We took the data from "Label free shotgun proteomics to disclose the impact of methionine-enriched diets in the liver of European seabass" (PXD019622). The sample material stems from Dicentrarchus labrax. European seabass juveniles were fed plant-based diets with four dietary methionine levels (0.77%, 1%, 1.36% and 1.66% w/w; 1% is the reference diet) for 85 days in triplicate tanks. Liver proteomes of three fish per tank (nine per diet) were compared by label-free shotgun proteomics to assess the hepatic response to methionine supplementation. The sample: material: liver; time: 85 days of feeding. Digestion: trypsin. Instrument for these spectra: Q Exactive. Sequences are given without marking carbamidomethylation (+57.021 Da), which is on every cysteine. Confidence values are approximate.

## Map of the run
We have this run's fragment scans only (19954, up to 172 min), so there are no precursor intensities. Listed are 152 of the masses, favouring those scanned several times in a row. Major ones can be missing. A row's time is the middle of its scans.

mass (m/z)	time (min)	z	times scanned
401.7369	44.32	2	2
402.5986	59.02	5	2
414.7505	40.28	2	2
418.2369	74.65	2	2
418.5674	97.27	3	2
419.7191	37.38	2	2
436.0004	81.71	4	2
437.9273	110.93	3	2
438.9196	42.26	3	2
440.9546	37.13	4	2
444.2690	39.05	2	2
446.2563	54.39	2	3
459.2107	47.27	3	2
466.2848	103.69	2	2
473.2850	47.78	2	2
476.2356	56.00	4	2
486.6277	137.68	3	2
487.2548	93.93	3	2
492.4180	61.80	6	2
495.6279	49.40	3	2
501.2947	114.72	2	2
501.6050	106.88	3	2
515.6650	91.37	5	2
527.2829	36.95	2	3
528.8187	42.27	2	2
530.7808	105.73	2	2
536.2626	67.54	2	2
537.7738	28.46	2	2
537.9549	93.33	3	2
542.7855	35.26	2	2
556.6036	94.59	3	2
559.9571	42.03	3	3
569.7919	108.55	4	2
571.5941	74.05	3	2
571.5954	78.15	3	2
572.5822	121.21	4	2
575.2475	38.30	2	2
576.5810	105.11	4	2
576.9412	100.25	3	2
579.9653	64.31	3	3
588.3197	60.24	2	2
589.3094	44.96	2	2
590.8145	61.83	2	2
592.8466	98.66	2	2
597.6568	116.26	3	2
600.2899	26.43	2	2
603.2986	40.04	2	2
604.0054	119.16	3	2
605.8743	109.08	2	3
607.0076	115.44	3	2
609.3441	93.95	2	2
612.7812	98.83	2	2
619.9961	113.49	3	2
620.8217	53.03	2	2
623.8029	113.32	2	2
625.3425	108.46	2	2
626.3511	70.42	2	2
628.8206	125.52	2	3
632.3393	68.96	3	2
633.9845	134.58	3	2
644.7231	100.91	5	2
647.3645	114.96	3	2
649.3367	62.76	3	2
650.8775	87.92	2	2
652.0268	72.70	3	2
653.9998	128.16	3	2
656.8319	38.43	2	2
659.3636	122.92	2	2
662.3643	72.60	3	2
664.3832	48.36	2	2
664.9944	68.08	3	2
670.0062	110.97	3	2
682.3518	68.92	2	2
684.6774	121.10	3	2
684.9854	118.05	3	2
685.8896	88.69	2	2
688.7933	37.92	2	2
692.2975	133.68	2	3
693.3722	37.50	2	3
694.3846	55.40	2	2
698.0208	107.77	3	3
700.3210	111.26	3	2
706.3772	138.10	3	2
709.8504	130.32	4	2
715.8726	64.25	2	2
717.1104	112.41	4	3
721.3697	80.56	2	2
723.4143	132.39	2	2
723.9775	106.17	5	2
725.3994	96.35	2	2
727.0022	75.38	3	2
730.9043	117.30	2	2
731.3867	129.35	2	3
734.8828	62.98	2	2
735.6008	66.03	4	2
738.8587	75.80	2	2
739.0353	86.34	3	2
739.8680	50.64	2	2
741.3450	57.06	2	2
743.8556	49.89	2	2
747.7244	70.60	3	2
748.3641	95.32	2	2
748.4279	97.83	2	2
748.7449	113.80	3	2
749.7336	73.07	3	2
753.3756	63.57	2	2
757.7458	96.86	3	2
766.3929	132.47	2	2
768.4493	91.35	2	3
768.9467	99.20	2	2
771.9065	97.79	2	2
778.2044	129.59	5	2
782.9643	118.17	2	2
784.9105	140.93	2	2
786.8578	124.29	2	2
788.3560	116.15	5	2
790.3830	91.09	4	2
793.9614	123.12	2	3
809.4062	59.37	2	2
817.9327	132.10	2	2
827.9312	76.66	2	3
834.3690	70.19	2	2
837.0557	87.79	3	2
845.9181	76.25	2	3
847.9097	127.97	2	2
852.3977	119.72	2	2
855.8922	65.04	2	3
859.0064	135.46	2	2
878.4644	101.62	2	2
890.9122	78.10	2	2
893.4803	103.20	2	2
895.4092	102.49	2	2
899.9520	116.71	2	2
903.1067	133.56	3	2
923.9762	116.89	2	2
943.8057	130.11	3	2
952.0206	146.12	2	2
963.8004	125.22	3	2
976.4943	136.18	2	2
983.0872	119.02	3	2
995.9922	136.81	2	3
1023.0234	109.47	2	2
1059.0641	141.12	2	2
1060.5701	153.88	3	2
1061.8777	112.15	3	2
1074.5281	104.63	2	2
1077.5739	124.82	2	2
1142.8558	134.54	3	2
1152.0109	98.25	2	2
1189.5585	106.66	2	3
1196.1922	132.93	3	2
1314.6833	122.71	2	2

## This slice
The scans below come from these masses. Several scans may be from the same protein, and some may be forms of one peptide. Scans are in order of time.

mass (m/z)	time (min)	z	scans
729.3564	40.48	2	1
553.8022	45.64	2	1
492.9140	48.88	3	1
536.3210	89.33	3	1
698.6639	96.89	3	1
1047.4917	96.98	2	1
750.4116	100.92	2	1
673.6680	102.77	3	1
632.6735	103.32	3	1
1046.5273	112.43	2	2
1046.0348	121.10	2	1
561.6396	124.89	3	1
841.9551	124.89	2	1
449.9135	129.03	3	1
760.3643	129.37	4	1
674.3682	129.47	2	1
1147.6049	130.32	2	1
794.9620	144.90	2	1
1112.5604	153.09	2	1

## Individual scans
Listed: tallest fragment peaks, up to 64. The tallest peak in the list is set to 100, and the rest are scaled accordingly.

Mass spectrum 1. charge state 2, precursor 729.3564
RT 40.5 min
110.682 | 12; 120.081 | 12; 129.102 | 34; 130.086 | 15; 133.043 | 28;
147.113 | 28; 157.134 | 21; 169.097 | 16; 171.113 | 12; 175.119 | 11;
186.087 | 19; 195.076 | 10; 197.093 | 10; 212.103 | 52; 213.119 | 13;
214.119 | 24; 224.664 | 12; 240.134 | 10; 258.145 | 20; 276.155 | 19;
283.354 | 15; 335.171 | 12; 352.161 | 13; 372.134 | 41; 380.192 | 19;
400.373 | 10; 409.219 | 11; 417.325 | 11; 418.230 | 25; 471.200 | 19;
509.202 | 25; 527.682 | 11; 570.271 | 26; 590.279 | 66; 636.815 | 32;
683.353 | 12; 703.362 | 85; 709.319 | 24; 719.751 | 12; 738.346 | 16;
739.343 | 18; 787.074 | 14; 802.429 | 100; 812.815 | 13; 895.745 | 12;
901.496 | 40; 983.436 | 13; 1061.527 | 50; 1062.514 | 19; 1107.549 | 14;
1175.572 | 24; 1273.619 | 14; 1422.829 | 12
Hits:
1) ANPNCVVIGDAAEK (0.99)
Source protein: Phospholysine phosphohistidine inorganic pyrophosphate phosphatase (A0A8P4G1F3)
Annotation: 129.102 y_1-H2O; 130.086 y_1-NH3; 133.043 imm C(cam); 147.113 y_1; 171.113 internal IG; 186.087 b_2; 212.103 internal NP; 258.145 y_2-H2O; 276.155 y_2; 372.134 internal PNC; 418.230 y_4; 471.200 internal PNCV; 570.271 internal PNCVV; 590.279 y_6; 636.815 y_12^2; 683.353 internal PNCVVI; 703.362 y_7; 802.429 y_8; 901.496 y_9; 1061.527 y_10; 1175.572 y_11

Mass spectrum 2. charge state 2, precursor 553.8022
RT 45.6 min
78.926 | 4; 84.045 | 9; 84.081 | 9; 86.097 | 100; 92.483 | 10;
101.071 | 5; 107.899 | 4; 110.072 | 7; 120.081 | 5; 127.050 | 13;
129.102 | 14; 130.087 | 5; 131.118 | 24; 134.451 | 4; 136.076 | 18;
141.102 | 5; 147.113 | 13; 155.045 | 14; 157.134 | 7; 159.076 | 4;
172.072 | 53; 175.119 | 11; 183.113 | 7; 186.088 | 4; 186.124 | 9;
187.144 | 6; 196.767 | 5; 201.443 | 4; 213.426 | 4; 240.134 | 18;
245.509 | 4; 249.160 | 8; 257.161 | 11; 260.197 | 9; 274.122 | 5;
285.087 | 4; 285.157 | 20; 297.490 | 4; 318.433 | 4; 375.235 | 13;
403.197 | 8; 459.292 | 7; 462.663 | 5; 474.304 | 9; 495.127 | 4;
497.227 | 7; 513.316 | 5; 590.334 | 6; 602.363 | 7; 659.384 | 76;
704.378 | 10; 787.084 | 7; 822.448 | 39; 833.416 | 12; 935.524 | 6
Hits:
1) GNLYGQVTVR (0.99)
Source protein: Large ribosomal subunit protein mL45 (mrpl45, A0A8C4NSS9)
Annotation: 84.045 imm Q-NH3; 86.097 imm L/I; 101.071 imm Q; 136.076 imm Y; 155.045 b_2-NH3; 172.072 b_2; 175.119 y_1; 186.088 internal GQ; 257.161 a_3; 285.157 b_3; 375.235 y_3; 474.304 y_4; 602.363 y_5; 659.384 y_6; 822.448 y_7; 833.416 b_8; 935.524 y_8

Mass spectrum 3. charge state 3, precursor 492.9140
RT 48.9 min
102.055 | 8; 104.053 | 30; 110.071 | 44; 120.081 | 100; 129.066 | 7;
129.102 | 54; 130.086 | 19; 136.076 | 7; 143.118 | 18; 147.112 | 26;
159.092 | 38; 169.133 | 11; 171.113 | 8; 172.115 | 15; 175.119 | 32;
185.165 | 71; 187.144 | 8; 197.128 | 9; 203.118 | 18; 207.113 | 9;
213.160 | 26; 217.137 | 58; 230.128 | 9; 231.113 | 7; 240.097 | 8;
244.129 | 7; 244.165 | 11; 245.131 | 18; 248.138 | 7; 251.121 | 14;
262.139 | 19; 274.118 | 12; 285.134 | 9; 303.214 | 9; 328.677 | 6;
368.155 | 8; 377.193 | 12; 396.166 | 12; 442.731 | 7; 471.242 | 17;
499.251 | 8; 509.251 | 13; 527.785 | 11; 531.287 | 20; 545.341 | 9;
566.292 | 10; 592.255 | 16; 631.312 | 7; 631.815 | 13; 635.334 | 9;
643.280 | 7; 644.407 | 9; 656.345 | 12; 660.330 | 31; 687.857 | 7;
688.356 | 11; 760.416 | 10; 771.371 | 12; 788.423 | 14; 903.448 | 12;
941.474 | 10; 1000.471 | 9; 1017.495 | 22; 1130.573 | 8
Hits:
1) GSFMLGLDTHDRK (0.99)
Source protein: COP9 signalosome complex subunit 5 (COPS5, E6ZIP7)
Annotation: 104.053 imm M; 110.071 imm H; 120.081 imm F; 129.102 y_1-H2O; 130.086 y_1-NH3; 147.112 y_1; 274.118 b_3-H2O; 303.214 y_2; 328.677 y_5^2; 442.731 y_7^2; 471.242 y_8^2; 527.785 y_9^2; 656.345 y_5; 771.371 y_6; 941.474 y_8

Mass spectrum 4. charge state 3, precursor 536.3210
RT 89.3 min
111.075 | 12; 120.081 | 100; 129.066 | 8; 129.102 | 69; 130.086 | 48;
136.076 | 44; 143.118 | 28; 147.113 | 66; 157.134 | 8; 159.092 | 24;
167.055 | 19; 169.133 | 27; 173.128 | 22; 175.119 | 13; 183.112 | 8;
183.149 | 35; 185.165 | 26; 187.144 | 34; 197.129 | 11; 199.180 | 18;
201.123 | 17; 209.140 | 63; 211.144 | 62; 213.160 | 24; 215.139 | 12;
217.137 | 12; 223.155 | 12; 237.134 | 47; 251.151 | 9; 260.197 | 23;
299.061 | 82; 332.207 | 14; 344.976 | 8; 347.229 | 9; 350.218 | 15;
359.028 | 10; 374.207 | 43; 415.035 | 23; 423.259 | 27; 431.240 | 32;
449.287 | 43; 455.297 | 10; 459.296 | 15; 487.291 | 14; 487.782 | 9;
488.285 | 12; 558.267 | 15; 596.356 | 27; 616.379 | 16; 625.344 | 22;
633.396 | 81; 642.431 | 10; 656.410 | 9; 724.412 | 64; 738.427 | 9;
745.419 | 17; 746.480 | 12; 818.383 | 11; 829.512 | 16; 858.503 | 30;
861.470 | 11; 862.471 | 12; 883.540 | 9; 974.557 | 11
Hits:
1) HVLVFQHIPLYLK (0.99)
Source protein: Serine/threonine-protein phosphatase CPPED1 (CPPED1, E6ZGN9)
Annotation: 120.081 imm F; 129.102 y_1-H2O; 130.086 y_1-NH3; 136.076 imm Y; 147.113 y_1; 183.149 internal IP-CO; 185.165 internal VL-CO; 209.140 a_2; 211.144 internal IP; 213.160 internal VL; 223.155 internal HI-CO; 237.134 b_2; 251.151 internal HI; 260.197 y_2; 332.207 b_3-H2O; 350.218 b_3; 374.207 internal PLY; 423.259 y_3; 431.240 b_7^2; 449.287 b_4; 459.296 internal VLVF; 487.291 internal IPLY; 487.782 b_8^2; 488.285 internal LVFQ; 596.356 b_5; 633.396 y_5; 724.412 b_6; 746.480 y_6; 861.470 b_7; 862.471 b_7 isotope; 883.540 y_7; 974.557 b_8

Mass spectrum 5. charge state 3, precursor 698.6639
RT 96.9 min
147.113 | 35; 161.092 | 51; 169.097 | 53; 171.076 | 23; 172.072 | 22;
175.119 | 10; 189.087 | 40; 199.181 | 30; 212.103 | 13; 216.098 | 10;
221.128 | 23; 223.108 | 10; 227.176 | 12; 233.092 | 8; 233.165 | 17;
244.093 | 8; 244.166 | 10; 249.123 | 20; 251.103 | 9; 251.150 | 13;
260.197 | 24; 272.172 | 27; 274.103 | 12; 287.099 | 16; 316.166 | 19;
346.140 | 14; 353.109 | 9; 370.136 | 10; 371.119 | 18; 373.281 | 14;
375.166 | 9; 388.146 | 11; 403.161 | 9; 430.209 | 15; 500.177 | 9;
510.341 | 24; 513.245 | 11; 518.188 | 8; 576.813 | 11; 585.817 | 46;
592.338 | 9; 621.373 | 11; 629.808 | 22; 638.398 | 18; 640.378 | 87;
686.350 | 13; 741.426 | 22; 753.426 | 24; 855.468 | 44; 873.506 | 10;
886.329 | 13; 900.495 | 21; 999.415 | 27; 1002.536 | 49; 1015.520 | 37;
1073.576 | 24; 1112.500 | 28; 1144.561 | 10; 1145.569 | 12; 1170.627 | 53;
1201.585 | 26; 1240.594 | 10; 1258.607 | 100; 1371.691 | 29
Hits:
1) STNGDTFLGGEDFDQHLLK (0.99)
Source protein: Stress-70 protein, mitochondrial (hspa9, A0A8C4HGC6)
Annotation: 147.113 y_1; 161.092 a_2; 171.076 b_2-H2O; 189.087 b_2; 244.093 internal GGE; 260.197 y_2; 274.103 internal GDT; 287.099 internal NGD; 373.281 y_3; 388.146 internal TNGD; 510.341 y_4; 621.373 y_5-NH3; 629.808 y_11^2; 638.398 y_5; 686.350 y_12^2; 753.426 y_6; 900.495 y_7; 1015.520 y_8; 1144.561 y_9; 1145.569 y_9 isotope; 1201.585 y_10; 1240.594 y_11-H2O; 1258.607 y_11; 1371.691 y_12

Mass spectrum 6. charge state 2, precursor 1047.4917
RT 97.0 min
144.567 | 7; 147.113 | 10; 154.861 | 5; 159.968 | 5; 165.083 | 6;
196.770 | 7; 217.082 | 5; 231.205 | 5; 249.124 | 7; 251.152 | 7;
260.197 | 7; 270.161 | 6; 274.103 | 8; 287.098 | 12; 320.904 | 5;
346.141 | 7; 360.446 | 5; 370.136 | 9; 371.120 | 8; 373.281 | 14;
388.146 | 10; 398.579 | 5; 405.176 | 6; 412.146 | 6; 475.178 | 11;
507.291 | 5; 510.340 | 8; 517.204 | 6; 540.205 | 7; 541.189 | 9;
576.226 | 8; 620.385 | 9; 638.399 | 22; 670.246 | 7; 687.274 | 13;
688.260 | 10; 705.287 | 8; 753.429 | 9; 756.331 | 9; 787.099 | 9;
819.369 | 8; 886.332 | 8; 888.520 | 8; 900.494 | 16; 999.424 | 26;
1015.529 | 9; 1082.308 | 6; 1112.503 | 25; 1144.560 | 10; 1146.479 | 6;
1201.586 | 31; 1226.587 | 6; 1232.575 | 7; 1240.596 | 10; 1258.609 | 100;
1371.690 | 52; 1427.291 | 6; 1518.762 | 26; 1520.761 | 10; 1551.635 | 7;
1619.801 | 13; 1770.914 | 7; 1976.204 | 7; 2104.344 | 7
The same neutral mass as scan 5, at another charge and at about the same time. Recurring here: scan 5's y_5, y_6, y_7, y_8, y_9, y_10, y_11 and y_12.
Hits:
1) STNGDTFLGGEDFDQHLLK (0.99)
Source protein: Stress-70 protein, mitochondrial (hspa9, A0A8C4HGC6)
Annotation: 147.113 y_1; 217.082 internal DT; 249.124 internal TF; 251.152 internal HL; 260.197 y_2; 274.103 internal GDT; 287.098 internal NGD; 373.281 y_3; 388.146 internal TNGD; 475.178 b_5; 510.340 y_4; 576.226 b_6; 638.399 y_5; 705.287 b_7-H2O; 753.429 y_6; 900.494 y_7; 1015.529 y_8; 1144.560 y_9; 1201.586 y_10; 1240.596 y_11-H2O; 1258.609 y_11; 1371.690 y_12; 1518.762 y_13; 1619.801 y_14

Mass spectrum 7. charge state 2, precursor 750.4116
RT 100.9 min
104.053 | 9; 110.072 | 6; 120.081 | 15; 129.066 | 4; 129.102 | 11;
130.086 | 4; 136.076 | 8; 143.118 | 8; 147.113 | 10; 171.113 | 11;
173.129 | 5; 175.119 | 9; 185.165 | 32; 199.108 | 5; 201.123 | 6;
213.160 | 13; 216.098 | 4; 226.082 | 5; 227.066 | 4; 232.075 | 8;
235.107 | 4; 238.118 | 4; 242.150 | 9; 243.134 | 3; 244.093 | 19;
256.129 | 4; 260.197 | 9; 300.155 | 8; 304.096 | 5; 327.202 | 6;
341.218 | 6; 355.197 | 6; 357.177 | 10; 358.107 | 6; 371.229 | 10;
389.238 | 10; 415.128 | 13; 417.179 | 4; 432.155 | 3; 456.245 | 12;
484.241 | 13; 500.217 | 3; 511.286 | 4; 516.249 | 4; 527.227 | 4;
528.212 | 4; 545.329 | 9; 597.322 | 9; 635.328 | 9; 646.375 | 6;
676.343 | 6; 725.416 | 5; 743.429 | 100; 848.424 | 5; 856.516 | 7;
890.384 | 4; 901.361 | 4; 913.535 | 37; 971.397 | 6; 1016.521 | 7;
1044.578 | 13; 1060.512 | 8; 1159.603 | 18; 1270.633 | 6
Hits:
1) VLQDMGLPTGVELK (0.99)
Source protein: Interleukin enhancer binding factor 3b (ilf3b, A0A8C4HCG3)
Annotation: 104.053 imm M; 129.102 y_1-H2O; 130.086 y_1-NH3; 143.118 internal GL-CO; 147.113 y_1; 171.113 internal GL; 185.165 a_2; 199.108 internal PT; 213.160 b_2; 216.098 internal QD-CO; 238.118 internal PTG-H2O; 242.150 internal LQ; 243.134 internal EL; 244.093 internal QD; 256.129 internal PTG; 260.197 y_2; 304.096 internal DMG; 341.218 b_3; 355.197 internal PTGV; 357.177 internal LQD; 371.229 y_3-H2O; 389.238 y_3; 417.179 internal DMGL; 432.155 internal QDMG; 456.245 b_4; 484.241 internal PTGVE; 545.329 y_5; 597.322 internal PTGVEL; 635.328 y_12-H2O^2; 646.375 y_6; 725.416 y_7-H2O; 743.429 y_7; 856.516 y_8; 913.535 y_9; 1044.578 y_10; 1159.603 y_11; 1270.633 y_12-NH3

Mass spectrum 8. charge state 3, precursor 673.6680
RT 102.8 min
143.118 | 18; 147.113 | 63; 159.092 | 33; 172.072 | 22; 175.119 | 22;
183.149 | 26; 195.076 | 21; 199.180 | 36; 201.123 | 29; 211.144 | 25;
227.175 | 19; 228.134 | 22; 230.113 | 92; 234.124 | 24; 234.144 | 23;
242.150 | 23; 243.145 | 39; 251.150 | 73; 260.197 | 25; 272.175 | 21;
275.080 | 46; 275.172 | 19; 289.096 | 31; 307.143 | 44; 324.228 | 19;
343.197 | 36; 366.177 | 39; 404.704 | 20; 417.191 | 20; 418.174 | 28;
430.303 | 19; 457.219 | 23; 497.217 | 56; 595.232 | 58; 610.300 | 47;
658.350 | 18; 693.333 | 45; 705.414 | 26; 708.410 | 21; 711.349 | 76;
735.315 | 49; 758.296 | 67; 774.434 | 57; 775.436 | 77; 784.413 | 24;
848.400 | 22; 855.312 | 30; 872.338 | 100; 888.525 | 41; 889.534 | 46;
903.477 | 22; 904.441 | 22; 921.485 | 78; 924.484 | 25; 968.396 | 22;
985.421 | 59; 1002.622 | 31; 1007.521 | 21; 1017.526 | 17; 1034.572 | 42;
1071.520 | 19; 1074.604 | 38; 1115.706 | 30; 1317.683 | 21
Hits:
1) LDHMITPLLLNYCQCK (0.98)
Source protein: peptidylprolyl isomerase (aip, A0A8C4IUP7)
Annotation: 147.113 y_1; 183.149 internal PL-CO; 199.180 internal LL-CO; 201.123 a_2; 211.144 internal PL; 227.175 internal LL; 228.134 internal LN; 289.096 internal CQ; 307.143 y_2; 324.228 internal PLL; 366.177 b_3; 404.704 b_7^2; 417.191 y_3-H2O; 418.174 y_3-NH3; 497.217 b_4; 595.232 y_4; 610.300 b_5; 693.333 b_6-H2O; 711.349 b_6; 758.296 y_5; 855.312 y_6-NH3; 872.338 y_6; 903.477 b_8-H2O; 921.485 b_8; 968.396 y_7-NH3; 985.421 y_7; 1034.572 b_9

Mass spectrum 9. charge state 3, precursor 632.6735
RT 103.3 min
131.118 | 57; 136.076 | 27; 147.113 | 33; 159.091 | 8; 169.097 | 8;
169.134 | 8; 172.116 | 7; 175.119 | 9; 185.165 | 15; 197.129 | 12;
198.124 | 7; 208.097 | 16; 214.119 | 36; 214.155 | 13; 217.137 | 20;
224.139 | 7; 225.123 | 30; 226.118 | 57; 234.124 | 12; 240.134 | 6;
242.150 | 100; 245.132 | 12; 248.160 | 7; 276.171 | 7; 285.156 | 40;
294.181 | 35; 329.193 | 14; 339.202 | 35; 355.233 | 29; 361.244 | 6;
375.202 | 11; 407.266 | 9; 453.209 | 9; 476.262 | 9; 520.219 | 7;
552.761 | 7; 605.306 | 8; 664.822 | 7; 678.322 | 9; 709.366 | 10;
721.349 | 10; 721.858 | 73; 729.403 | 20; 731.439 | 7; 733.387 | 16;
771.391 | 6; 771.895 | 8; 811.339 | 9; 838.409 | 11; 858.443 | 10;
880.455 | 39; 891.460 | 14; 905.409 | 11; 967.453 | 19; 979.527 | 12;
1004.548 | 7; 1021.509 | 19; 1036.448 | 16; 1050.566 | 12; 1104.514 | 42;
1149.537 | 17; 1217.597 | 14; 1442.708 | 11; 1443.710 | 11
Hits:
1) LQLVPQIHEEGNMLFK (0.99)
Source protein: peptidylprolyl isomerase (aip, A0A8C4IUP7)
Annotation: 147.113 y_1; 214.155 a_2; 224.139 b_2-H2O; 225.123 b_2-NH3; 242.150 b_2; 276.171 y_2-H2O; 294.181 y_2; 339.202 internal PQI; 355.233 b_3; 407.266 y_3; 476.262 internal PQIH; 552.761 y_9^2; 605.306 internal PQIHE; 664.822 y_11-NH3^2; 709.366 y_6; 721.858 y_12^2; 771.391 y_13^2; 771.895 y_13^2 isotope; 838.409 y_7; 967.453 y_8; 1104.514 y_9; 1217.597 y_10; 1442.708 y_12; 1443.710 y_12 isotope
Likely also present: VNAVFGWEITK [z=2] - 214.119 b_2; 248.160 y_2; 285.156 b_3; 361.244 y_3; 733.387 y_6; 880.455 y_7; 979.527 y_8; 1050.566 y_9

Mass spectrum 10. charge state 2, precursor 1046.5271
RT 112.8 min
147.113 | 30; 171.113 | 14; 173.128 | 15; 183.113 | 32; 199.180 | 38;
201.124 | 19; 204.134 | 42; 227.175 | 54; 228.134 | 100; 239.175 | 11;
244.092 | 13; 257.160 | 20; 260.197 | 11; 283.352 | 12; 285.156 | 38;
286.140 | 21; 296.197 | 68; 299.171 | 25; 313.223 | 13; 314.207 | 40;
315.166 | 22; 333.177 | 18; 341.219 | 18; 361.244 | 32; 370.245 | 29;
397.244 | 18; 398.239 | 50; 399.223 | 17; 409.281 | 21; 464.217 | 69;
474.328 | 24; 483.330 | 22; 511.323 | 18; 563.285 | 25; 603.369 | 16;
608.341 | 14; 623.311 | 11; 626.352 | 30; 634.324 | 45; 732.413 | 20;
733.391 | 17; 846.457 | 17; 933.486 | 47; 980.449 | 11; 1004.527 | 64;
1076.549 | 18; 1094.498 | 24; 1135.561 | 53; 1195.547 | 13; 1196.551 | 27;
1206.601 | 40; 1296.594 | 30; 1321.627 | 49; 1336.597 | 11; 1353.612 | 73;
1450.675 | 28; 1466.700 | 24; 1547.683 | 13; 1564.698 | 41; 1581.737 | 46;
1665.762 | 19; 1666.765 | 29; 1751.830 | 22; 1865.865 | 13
Hits:
1) GAVIGIDLGTTNSCVAVMEGK (0.99)
Source protein: Stress-70 protein, mitochondrial (hspa9, A0A8C4HGC6)
Annotation: 147.113 y_1; 171.113 internal AV; 204.134 y_2; 228.134 b_3; 286.140 internal GID; 313.223 a_4; 315.166 y_3-H2O; 333.177 y_3; 341.219 b_4; 370.245 a_5; 398.239 b_5; 399.223 internal IGID; 464.217 y_4; 483.330 a_6; 511.323 b_6; 563.285 y_5; 608.341 b_7-H2O; 626.352 b_7; 634.324 y_6; 733.391 y_7; 980.449 y_9; 1094.498 y_10; 1195.547 y_11; 1296.594 y_12; 1336.597 y_13-NH3; 1353.612 y_13; 1466.700 y_14; 1564.698 y_15-NH3; 1581.737 y_15; 1751.830 y_17

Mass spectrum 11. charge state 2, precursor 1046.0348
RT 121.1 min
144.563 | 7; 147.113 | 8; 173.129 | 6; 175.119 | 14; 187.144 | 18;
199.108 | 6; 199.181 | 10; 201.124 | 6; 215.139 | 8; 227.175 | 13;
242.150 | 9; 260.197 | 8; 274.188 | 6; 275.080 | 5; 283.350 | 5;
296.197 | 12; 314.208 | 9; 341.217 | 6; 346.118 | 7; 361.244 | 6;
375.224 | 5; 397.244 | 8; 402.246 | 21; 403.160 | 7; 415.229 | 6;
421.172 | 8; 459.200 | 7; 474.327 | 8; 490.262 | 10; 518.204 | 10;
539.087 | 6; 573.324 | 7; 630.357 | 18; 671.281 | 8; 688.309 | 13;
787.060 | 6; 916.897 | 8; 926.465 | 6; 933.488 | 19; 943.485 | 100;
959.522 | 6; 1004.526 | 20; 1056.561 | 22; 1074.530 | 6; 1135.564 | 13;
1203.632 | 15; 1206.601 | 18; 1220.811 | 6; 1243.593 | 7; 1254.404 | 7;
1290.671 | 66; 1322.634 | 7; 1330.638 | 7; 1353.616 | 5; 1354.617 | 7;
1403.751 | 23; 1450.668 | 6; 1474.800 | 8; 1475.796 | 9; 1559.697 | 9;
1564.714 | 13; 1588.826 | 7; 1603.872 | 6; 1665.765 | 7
Hits:
1) VAATCNAISFIPTDLDQVR (0.99)
Source protein: Eukaryotic translation initiation factor 3 subunit M (EIF3M, A0A8P4KPK7)
Annotation: 173.129 internal IS-CO; 175.119 y_1; 199.108 internal PT; 201.124 internal IS; 242.150 b_3; 274.188 y_2; 275.080 internal CN; 346.118 internal CNA; 402.246 y_3; 459.200 internal CNAI; 630.357 y_5; 671.281 b_7-NH3; 688.309 b_7; 926.465 y_8-NH3; 943.485 y_8; 1056.561 y_9; 1203.632 y_10; 1290.671 y_11; 1403.751 y_12; 1474.800 y_13; 1475.796 y_13 isotope; 1588.826 y_14

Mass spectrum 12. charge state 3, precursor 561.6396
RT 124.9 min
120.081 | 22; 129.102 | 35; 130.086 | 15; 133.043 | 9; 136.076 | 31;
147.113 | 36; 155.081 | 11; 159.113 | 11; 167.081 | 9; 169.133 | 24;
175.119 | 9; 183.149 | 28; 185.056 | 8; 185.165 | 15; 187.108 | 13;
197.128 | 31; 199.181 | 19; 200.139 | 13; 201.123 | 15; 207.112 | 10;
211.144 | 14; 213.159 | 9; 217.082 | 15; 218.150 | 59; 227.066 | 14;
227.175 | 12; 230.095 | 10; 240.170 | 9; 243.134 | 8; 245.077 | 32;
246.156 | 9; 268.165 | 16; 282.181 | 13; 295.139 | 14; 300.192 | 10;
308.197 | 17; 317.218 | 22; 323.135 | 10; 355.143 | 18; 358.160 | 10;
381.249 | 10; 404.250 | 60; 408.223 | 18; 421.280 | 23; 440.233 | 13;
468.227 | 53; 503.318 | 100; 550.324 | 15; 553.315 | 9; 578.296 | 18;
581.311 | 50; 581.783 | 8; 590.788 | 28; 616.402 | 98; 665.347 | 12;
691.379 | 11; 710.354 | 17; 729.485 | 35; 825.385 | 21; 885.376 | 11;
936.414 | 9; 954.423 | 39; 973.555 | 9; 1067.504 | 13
Hits:
1) CPPLLEDELLVSVAK (0.95)
Source protein: NADP-dependent oxidoreductase domain-containing protein (A0A8C4FD51)
Annotation: 129.102 y_1-H2O; 130.086 y_1-NH3; 133.043 a_1; 147.113 y_1; 159.113 y_3^2; 183.149 internal PL-CO; 185.165 internal LV-CO; 187.108 internal VS; 199.181 internal LL-CO; 200.139 y_2-H2O; 201.123 y_2-NH3; 211.144 internal PL; 213.159 internal LV; 217.082 internal ED-CO; 218.150 y_2; 227.066 internal ED-H2O; 227.175 internal LL; 230.095 a_2; 243.134 internal LE; 245.077 internal ED; 300.192 y_3-NH3; 308.197 internal PPL; 317.218 y_3; 355.143 b_3; 358.160 internal LED; 404.250 y_4; 421.280 internal PPLL; 440.233 a_4; 468.227 b_4; 503.318 y_5; 550.324 internal PPLLE; 553.315 a_5; 581.311 b_5; 616.402 y_6; 665.347 internal PPLLED; 710.354 b_6; 729.485 y_7; 825.385 b_7; 936.414 b_8-H2O; 954.423 b_8; 973.555 y_9; 1067.504 b_9

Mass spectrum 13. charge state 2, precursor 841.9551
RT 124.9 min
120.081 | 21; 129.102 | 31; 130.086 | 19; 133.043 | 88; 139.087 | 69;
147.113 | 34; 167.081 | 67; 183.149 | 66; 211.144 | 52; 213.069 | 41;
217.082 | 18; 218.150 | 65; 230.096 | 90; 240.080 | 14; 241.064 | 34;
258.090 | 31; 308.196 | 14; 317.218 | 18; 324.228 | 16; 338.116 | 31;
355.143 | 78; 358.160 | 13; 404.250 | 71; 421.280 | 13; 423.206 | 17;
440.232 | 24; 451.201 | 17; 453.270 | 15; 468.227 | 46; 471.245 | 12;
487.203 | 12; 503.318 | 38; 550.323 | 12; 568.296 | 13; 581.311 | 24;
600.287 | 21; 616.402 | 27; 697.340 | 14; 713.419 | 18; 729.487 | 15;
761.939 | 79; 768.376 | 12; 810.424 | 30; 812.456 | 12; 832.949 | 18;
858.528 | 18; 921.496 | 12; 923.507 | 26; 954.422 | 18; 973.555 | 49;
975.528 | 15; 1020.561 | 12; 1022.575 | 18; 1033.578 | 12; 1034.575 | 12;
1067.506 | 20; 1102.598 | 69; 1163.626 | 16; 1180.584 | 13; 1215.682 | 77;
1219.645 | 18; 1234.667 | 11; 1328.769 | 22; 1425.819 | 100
The same neutral mass as scan 12, at another charge and at about the same time. The peaks in common include that scan's y_1, y_2, y_3, y_4, y_5, y_6, y_7 and y_9.
Hits:
1) CPPLLEDELLVSVAK (0.98)
Source protein: NADP-dependent oxidoreductase domain-containing protein (A0A8C4FD51)
Annotation: 129.102 y_1-H2O; 130.086 y_1-NH3; 133.043 a_1; 147.113 y_1; 183.149 internal PL-CO; 211.144 internal PL; 218.150 y_2; 230.096 a_2; 240.080 b_2-H2O; 258.090 b_2; 308.196 internal PPL; 317.218 y_3; 324.228 internal PLL; 355.143 b_3; 358.160 internal LED; 404.250 y_4; 421.280 internal PPLL; 440.232 a_4; 453.270 internal PLLE; 468.227 b_4; 471.245 internal LLED; 487.203 internal LEDE; 503.318 y_5; 550.323 internal PPLLE; 568.296 internal PLLED; 581.311 b_5; 616.402 y_6; 697.340 internal PLLEDE; 713.419 y_13^2; 729.487 y_7; 761.939 y_14^2; 832.949 parent-H2O^2; 858.528 y_8; 954.422 b_8; 973.555 y_9; 1067.506 b_9; 1102.598 y_10; 1180.584 b_10; 1215.682 y_11; 1328.769 y_12; 1425.819 y_13

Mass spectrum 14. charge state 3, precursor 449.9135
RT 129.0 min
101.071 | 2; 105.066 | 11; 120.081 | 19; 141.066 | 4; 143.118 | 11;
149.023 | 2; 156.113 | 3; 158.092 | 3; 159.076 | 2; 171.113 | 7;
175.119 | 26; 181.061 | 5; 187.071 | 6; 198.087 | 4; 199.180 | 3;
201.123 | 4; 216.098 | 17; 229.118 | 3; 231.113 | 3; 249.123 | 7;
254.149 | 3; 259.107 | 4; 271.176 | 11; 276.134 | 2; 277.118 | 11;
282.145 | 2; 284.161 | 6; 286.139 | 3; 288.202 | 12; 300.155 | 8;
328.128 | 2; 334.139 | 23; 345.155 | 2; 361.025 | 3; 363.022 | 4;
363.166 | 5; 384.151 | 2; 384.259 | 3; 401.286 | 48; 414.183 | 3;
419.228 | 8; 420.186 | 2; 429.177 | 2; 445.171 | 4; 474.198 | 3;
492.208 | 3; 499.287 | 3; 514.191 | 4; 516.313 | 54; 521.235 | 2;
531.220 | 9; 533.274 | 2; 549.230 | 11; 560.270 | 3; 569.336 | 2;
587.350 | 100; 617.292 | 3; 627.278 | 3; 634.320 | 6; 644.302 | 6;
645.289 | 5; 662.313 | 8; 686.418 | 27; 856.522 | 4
Hits:
1) SQFEGIVADLIR (0.99)
Source protein: Stress-70 protein, mitochondrial (hspa9, A0A8C4HGC6)
Annotation: 101.071 imm Q; 120.081 imm F; 143.118 internal GI-CO; 158.092 y_1-NH3; 159.076 internal EG-CO; 171.113 internal GI; 175.119 y_1; 187.071 internal EG; 198.087 b_2-H2O; 201.123 internal DL-CO; 216.098 b_2; 229.118 internal DL; 249.123 internal FE-CO; 259.107 internal FE-H2O; 271.176 y_2-NH3; 276.134 internal QF; 277.118 internal FE; 282.145 internal EGI-H2O; 286.139 internal VAD; 288.202 y_2; 300.155 internal EGI; 334.139 internal FEG; 345.155 b_3-H2O; 363.166 b_3; 384.259 y_3-NH3; 401.286 y_3; 474.198 b_4-H2O; 492.208 b_4; 499.287 y_4-NH3; 516.313 y_4; 521.235 a_5; 531.220 b_5-H2O; 549.230 b_5; 569.336 y_5-H2O; 587.350 y_5; 634.320 a_6; 644.302 b_6-H2O; 645.289 b_6-NH3; 662.313 b_6; 686.418 y_6; 856.522 y_8

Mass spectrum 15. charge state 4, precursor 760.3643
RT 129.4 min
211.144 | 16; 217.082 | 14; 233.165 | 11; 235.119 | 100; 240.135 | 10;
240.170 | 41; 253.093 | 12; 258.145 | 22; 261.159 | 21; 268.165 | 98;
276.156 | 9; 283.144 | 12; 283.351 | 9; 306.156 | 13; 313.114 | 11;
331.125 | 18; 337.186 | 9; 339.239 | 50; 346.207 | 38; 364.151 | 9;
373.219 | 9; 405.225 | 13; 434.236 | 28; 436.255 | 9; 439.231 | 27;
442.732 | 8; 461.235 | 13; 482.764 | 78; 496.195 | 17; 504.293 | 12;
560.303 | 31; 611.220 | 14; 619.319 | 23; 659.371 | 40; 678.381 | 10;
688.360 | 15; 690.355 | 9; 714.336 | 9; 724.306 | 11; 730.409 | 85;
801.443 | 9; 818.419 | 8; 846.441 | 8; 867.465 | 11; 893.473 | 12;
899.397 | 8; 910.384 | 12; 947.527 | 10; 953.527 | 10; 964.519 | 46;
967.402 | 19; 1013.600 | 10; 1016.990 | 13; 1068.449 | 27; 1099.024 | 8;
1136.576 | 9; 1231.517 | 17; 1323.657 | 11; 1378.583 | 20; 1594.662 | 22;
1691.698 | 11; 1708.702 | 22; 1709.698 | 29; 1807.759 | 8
Hits:
1) GPLVNSEFYTGWLDHWGDPHAVVDAQK (0.90)
Source protein: Beta-galactosidase (glb1l, A0A8C4DAQ0)
Annotation: 211.144 internal PL; 217.082 internal SE; 235.119 internal PH; 240.170 a_3; 253.093 internal DH; 258.145 y_2-NH3; 268.165 b_3; 306.156 internal PHA; 313.114 internal NSE-H2O; 331.125 internal NSE; 346.207 y_3; 364.151 internal SEF; 405.225 internal PHAV; 434.236 y_8^2; 461.235 y_4; 482.764 y_9^2; 496.195 internal DHWG; 504.293 internal PHAVV; 560.303 y_5; 619.319 internal PHAVVD; 659.371 y_6; 730.409 y_7; 867.465 y_8; 964.519 y_9; 1136.576 y_11

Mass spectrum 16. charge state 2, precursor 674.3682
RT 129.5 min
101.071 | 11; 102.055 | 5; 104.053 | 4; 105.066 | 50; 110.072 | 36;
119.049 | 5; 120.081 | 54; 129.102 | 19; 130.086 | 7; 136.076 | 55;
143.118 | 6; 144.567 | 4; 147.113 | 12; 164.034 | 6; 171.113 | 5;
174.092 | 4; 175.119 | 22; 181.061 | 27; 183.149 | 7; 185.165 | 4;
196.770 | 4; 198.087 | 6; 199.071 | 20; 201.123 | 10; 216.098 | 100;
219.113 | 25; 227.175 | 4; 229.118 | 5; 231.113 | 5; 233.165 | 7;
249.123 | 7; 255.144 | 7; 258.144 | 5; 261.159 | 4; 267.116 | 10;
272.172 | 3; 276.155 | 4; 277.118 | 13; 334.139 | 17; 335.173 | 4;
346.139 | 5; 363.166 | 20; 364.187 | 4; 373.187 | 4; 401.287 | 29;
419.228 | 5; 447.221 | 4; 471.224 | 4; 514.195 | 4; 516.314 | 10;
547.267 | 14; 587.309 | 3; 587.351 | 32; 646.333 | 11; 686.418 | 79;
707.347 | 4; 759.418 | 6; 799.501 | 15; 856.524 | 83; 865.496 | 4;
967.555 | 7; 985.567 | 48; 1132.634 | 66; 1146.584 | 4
Same neutral mass as scan 14, in a different charge state and at about the same time. Recurring here: that scan's b_2, b_3, y_1, y_3, y_4, y_5, y_6 and y_8.
Hits:
1) SQFEGIVADLIR (0.99)
Source protein: Stress-70 protein, mitochondrial (hspa9, A0A8C4HGC6)
Annotation: 101.071 imm Q; 102.055 imm E; 120.081 imm F; 143.118 internal GI-CO; 171.113 internal GI; 175.119 y_1; 198.087 b_2-H2O; 199.071 b_2-NH3; 201.123 internal DL-CO; 216.098 b_2; 227.175 internal LI; 229.118 internal DL; 249.123 internal FE-CO; 277.118 internal FE; 334.139 internal FEG; 335.173 a_3; 346.139 b_3-NH3; 363.166 b_3; 401.287 y_3; 447.221 internal FEGI; 516.314 y_4; 587.351 y_5; 686.418 y_6; 799.501 y_7; 856.524 y_8; 967.555 y_9-H2O; 985.567 y_9; 1132.634 y_10

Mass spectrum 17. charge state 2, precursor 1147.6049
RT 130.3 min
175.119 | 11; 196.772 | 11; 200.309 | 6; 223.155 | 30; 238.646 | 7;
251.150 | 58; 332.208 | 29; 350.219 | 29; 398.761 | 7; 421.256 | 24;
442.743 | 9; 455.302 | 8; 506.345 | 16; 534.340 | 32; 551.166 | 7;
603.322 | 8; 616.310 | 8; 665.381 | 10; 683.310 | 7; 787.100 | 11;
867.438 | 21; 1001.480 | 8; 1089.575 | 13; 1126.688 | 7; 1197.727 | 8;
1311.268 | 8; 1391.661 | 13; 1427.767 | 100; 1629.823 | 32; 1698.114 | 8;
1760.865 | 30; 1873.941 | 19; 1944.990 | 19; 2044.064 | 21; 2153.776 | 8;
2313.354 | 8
Hits:
1) HLVALMSDPLQTASVQWLER (0.90)
Source protein: Adenylosuccinate lyase (adsl, A0A8P4KE20)
Annotation: 175.119 y_1; 223.155 a_2; 251.150 b_2; 332.208 b_3-H2O; 350.219 b_3; 421.256 b_4; 506.345 a_5; 534.340 b_5; 603.322 y_4; 665.381 b_6; 867.438 b_8; 1089.575 y_9; 1427.767 y_12; 1629.823 y_14; 1760.865 y_15; 1873.941 y_16; 1944.990 y_17; 2044.064 y_18

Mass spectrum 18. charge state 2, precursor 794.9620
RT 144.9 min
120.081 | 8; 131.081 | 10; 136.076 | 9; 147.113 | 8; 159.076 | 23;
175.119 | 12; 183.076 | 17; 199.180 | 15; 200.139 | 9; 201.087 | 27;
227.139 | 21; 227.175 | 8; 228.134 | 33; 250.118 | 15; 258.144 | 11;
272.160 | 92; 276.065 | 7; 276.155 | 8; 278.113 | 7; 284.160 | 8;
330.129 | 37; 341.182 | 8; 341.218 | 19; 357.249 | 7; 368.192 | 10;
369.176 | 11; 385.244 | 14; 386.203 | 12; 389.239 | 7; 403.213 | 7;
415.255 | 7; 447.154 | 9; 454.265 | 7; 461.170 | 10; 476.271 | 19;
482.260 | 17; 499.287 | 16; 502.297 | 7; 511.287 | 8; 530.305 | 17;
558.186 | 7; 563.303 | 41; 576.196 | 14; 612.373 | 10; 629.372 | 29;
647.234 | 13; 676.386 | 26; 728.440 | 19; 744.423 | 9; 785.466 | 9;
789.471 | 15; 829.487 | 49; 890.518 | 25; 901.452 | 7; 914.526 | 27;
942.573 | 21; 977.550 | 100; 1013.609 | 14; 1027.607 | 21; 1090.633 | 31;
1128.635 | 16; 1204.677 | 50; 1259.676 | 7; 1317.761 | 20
Hits:
1) SAIINISTLISSIEK (0.99)
Source protein: C-factor (zgc:158868, A0A8P4FXY7)
Annotation: 131.081 a_2; 147.113 y_1; 159.076 b_2; 199.180 internal II-CO; 200.139 internal IN-CO; 227.175 internal II; 228.134 internal IN; 258.144 y_2-H2O; 272.160 b_3; 276.155 y_2; 341.218 internal IIN; 357.249 a_4; 385.244 b_4; 389.239 y_3; 415.255 internal ISTL; 476.271 y_4; 482.260 b_5-NH3; 499.287 b_5; 563.303 y_5; 612.373 b_6; 676.386 y_6; 789.471 y_7; 890.518 y_8; 977.550 y_9; 1090.633 y_10; 1204.677 y_11; 1317.761 y_12

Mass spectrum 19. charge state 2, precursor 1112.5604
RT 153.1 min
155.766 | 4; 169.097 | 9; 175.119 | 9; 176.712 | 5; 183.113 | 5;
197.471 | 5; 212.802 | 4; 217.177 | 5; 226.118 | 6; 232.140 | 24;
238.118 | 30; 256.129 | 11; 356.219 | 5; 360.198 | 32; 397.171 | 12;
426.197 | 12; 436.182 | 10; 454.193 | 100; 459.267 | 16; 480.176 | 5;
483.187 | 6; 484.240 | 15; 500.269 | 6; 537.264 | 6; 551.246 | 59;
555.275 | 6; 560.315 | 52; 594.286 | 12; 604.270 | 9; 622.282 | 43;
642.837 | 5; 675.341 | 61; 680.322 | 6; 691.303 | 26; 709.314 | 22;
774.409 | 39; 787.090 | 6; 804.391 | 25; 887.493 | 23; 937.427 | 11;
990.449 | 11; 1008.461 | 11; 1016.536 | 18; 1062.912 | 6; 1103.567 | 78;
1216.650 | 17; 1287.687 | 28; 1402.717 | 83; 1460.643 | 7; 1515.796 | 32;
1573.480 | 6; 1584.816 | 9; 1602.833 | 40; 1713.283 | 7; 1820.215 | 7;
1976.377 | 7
Hits: not identified

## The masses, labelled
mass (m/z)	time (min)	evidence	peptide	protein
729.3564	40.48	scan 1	ANPNCVVIGDAAEK	Phospholysine phosphohistidine inorganic pyrophosphate phosphatase (A0A8P4G1F3)
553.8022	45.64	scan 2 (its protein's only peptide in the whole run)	GNLYGQVTVR	mrpl45 (rests on one peptide)
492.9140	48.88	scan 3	GSFMLGLDTHDRK	COPS5
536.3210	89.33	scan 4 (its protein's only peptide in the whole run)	HVLVFQHIPLYLK	CPPED1 (rests on one peptide)
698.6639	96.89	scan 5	STNGDTFLGGEDFDQHLLK	hspa9
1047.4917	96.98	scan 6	STNGDTFLGGEDFDQHLLK	hspa9
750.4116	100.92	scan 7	VLQDMGLPTGVELK	ilf3b
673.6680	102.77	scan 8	LDHMITPLLLNYCQCK	aip
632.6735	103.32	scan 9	LQLVPQIHEEGNMLFK	aip
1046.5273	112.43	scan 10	GAVIGIDLGTTNSCVAVMEGK	hspa9
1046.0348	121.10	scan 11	VAATCNAISFIPTDLDQVR	EIF3M
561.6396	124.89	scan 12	CPPLLEDELLVSVAK	NADP-dependent oxidoreductase domain-containing protein (A0A8C4FD51)
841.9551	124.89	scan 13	CPPLLEDELLVSVAK	NADP-dependent oxidoreductase domain-containing protein (A0A8C4FD51)
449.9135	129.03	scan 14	SQFEGIVADLIR	hspa9
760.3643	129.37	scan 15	GPLVNSEFYTGWLDHWGDPHAVVDAQK	glb1l
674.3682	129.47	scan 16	SQFEGIVADLIR	hspa9
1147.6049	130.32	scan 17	HLVALMSDPLQTASVQWLER	adsl
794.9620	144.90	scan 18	SAIINISTLISSIEK	C-factor (A0A8P4FXY7)
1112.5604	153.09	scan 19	no label	-

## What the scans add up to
- Scans 5, 6, 10, 14 and 16: 3 peptides of Stress-70 protein, mitochondrial (hspa9, A0A8C4HGC6). These scans cover residues 53-73, 266-284 and 349-360 of its 685 residues.
- Scans 8 and 9: 2 peptides of peptidylprolyl isomerase (aip, A0A8C4IUP7). These scans cover residues 177-192 and 227-242 of its 339 residues.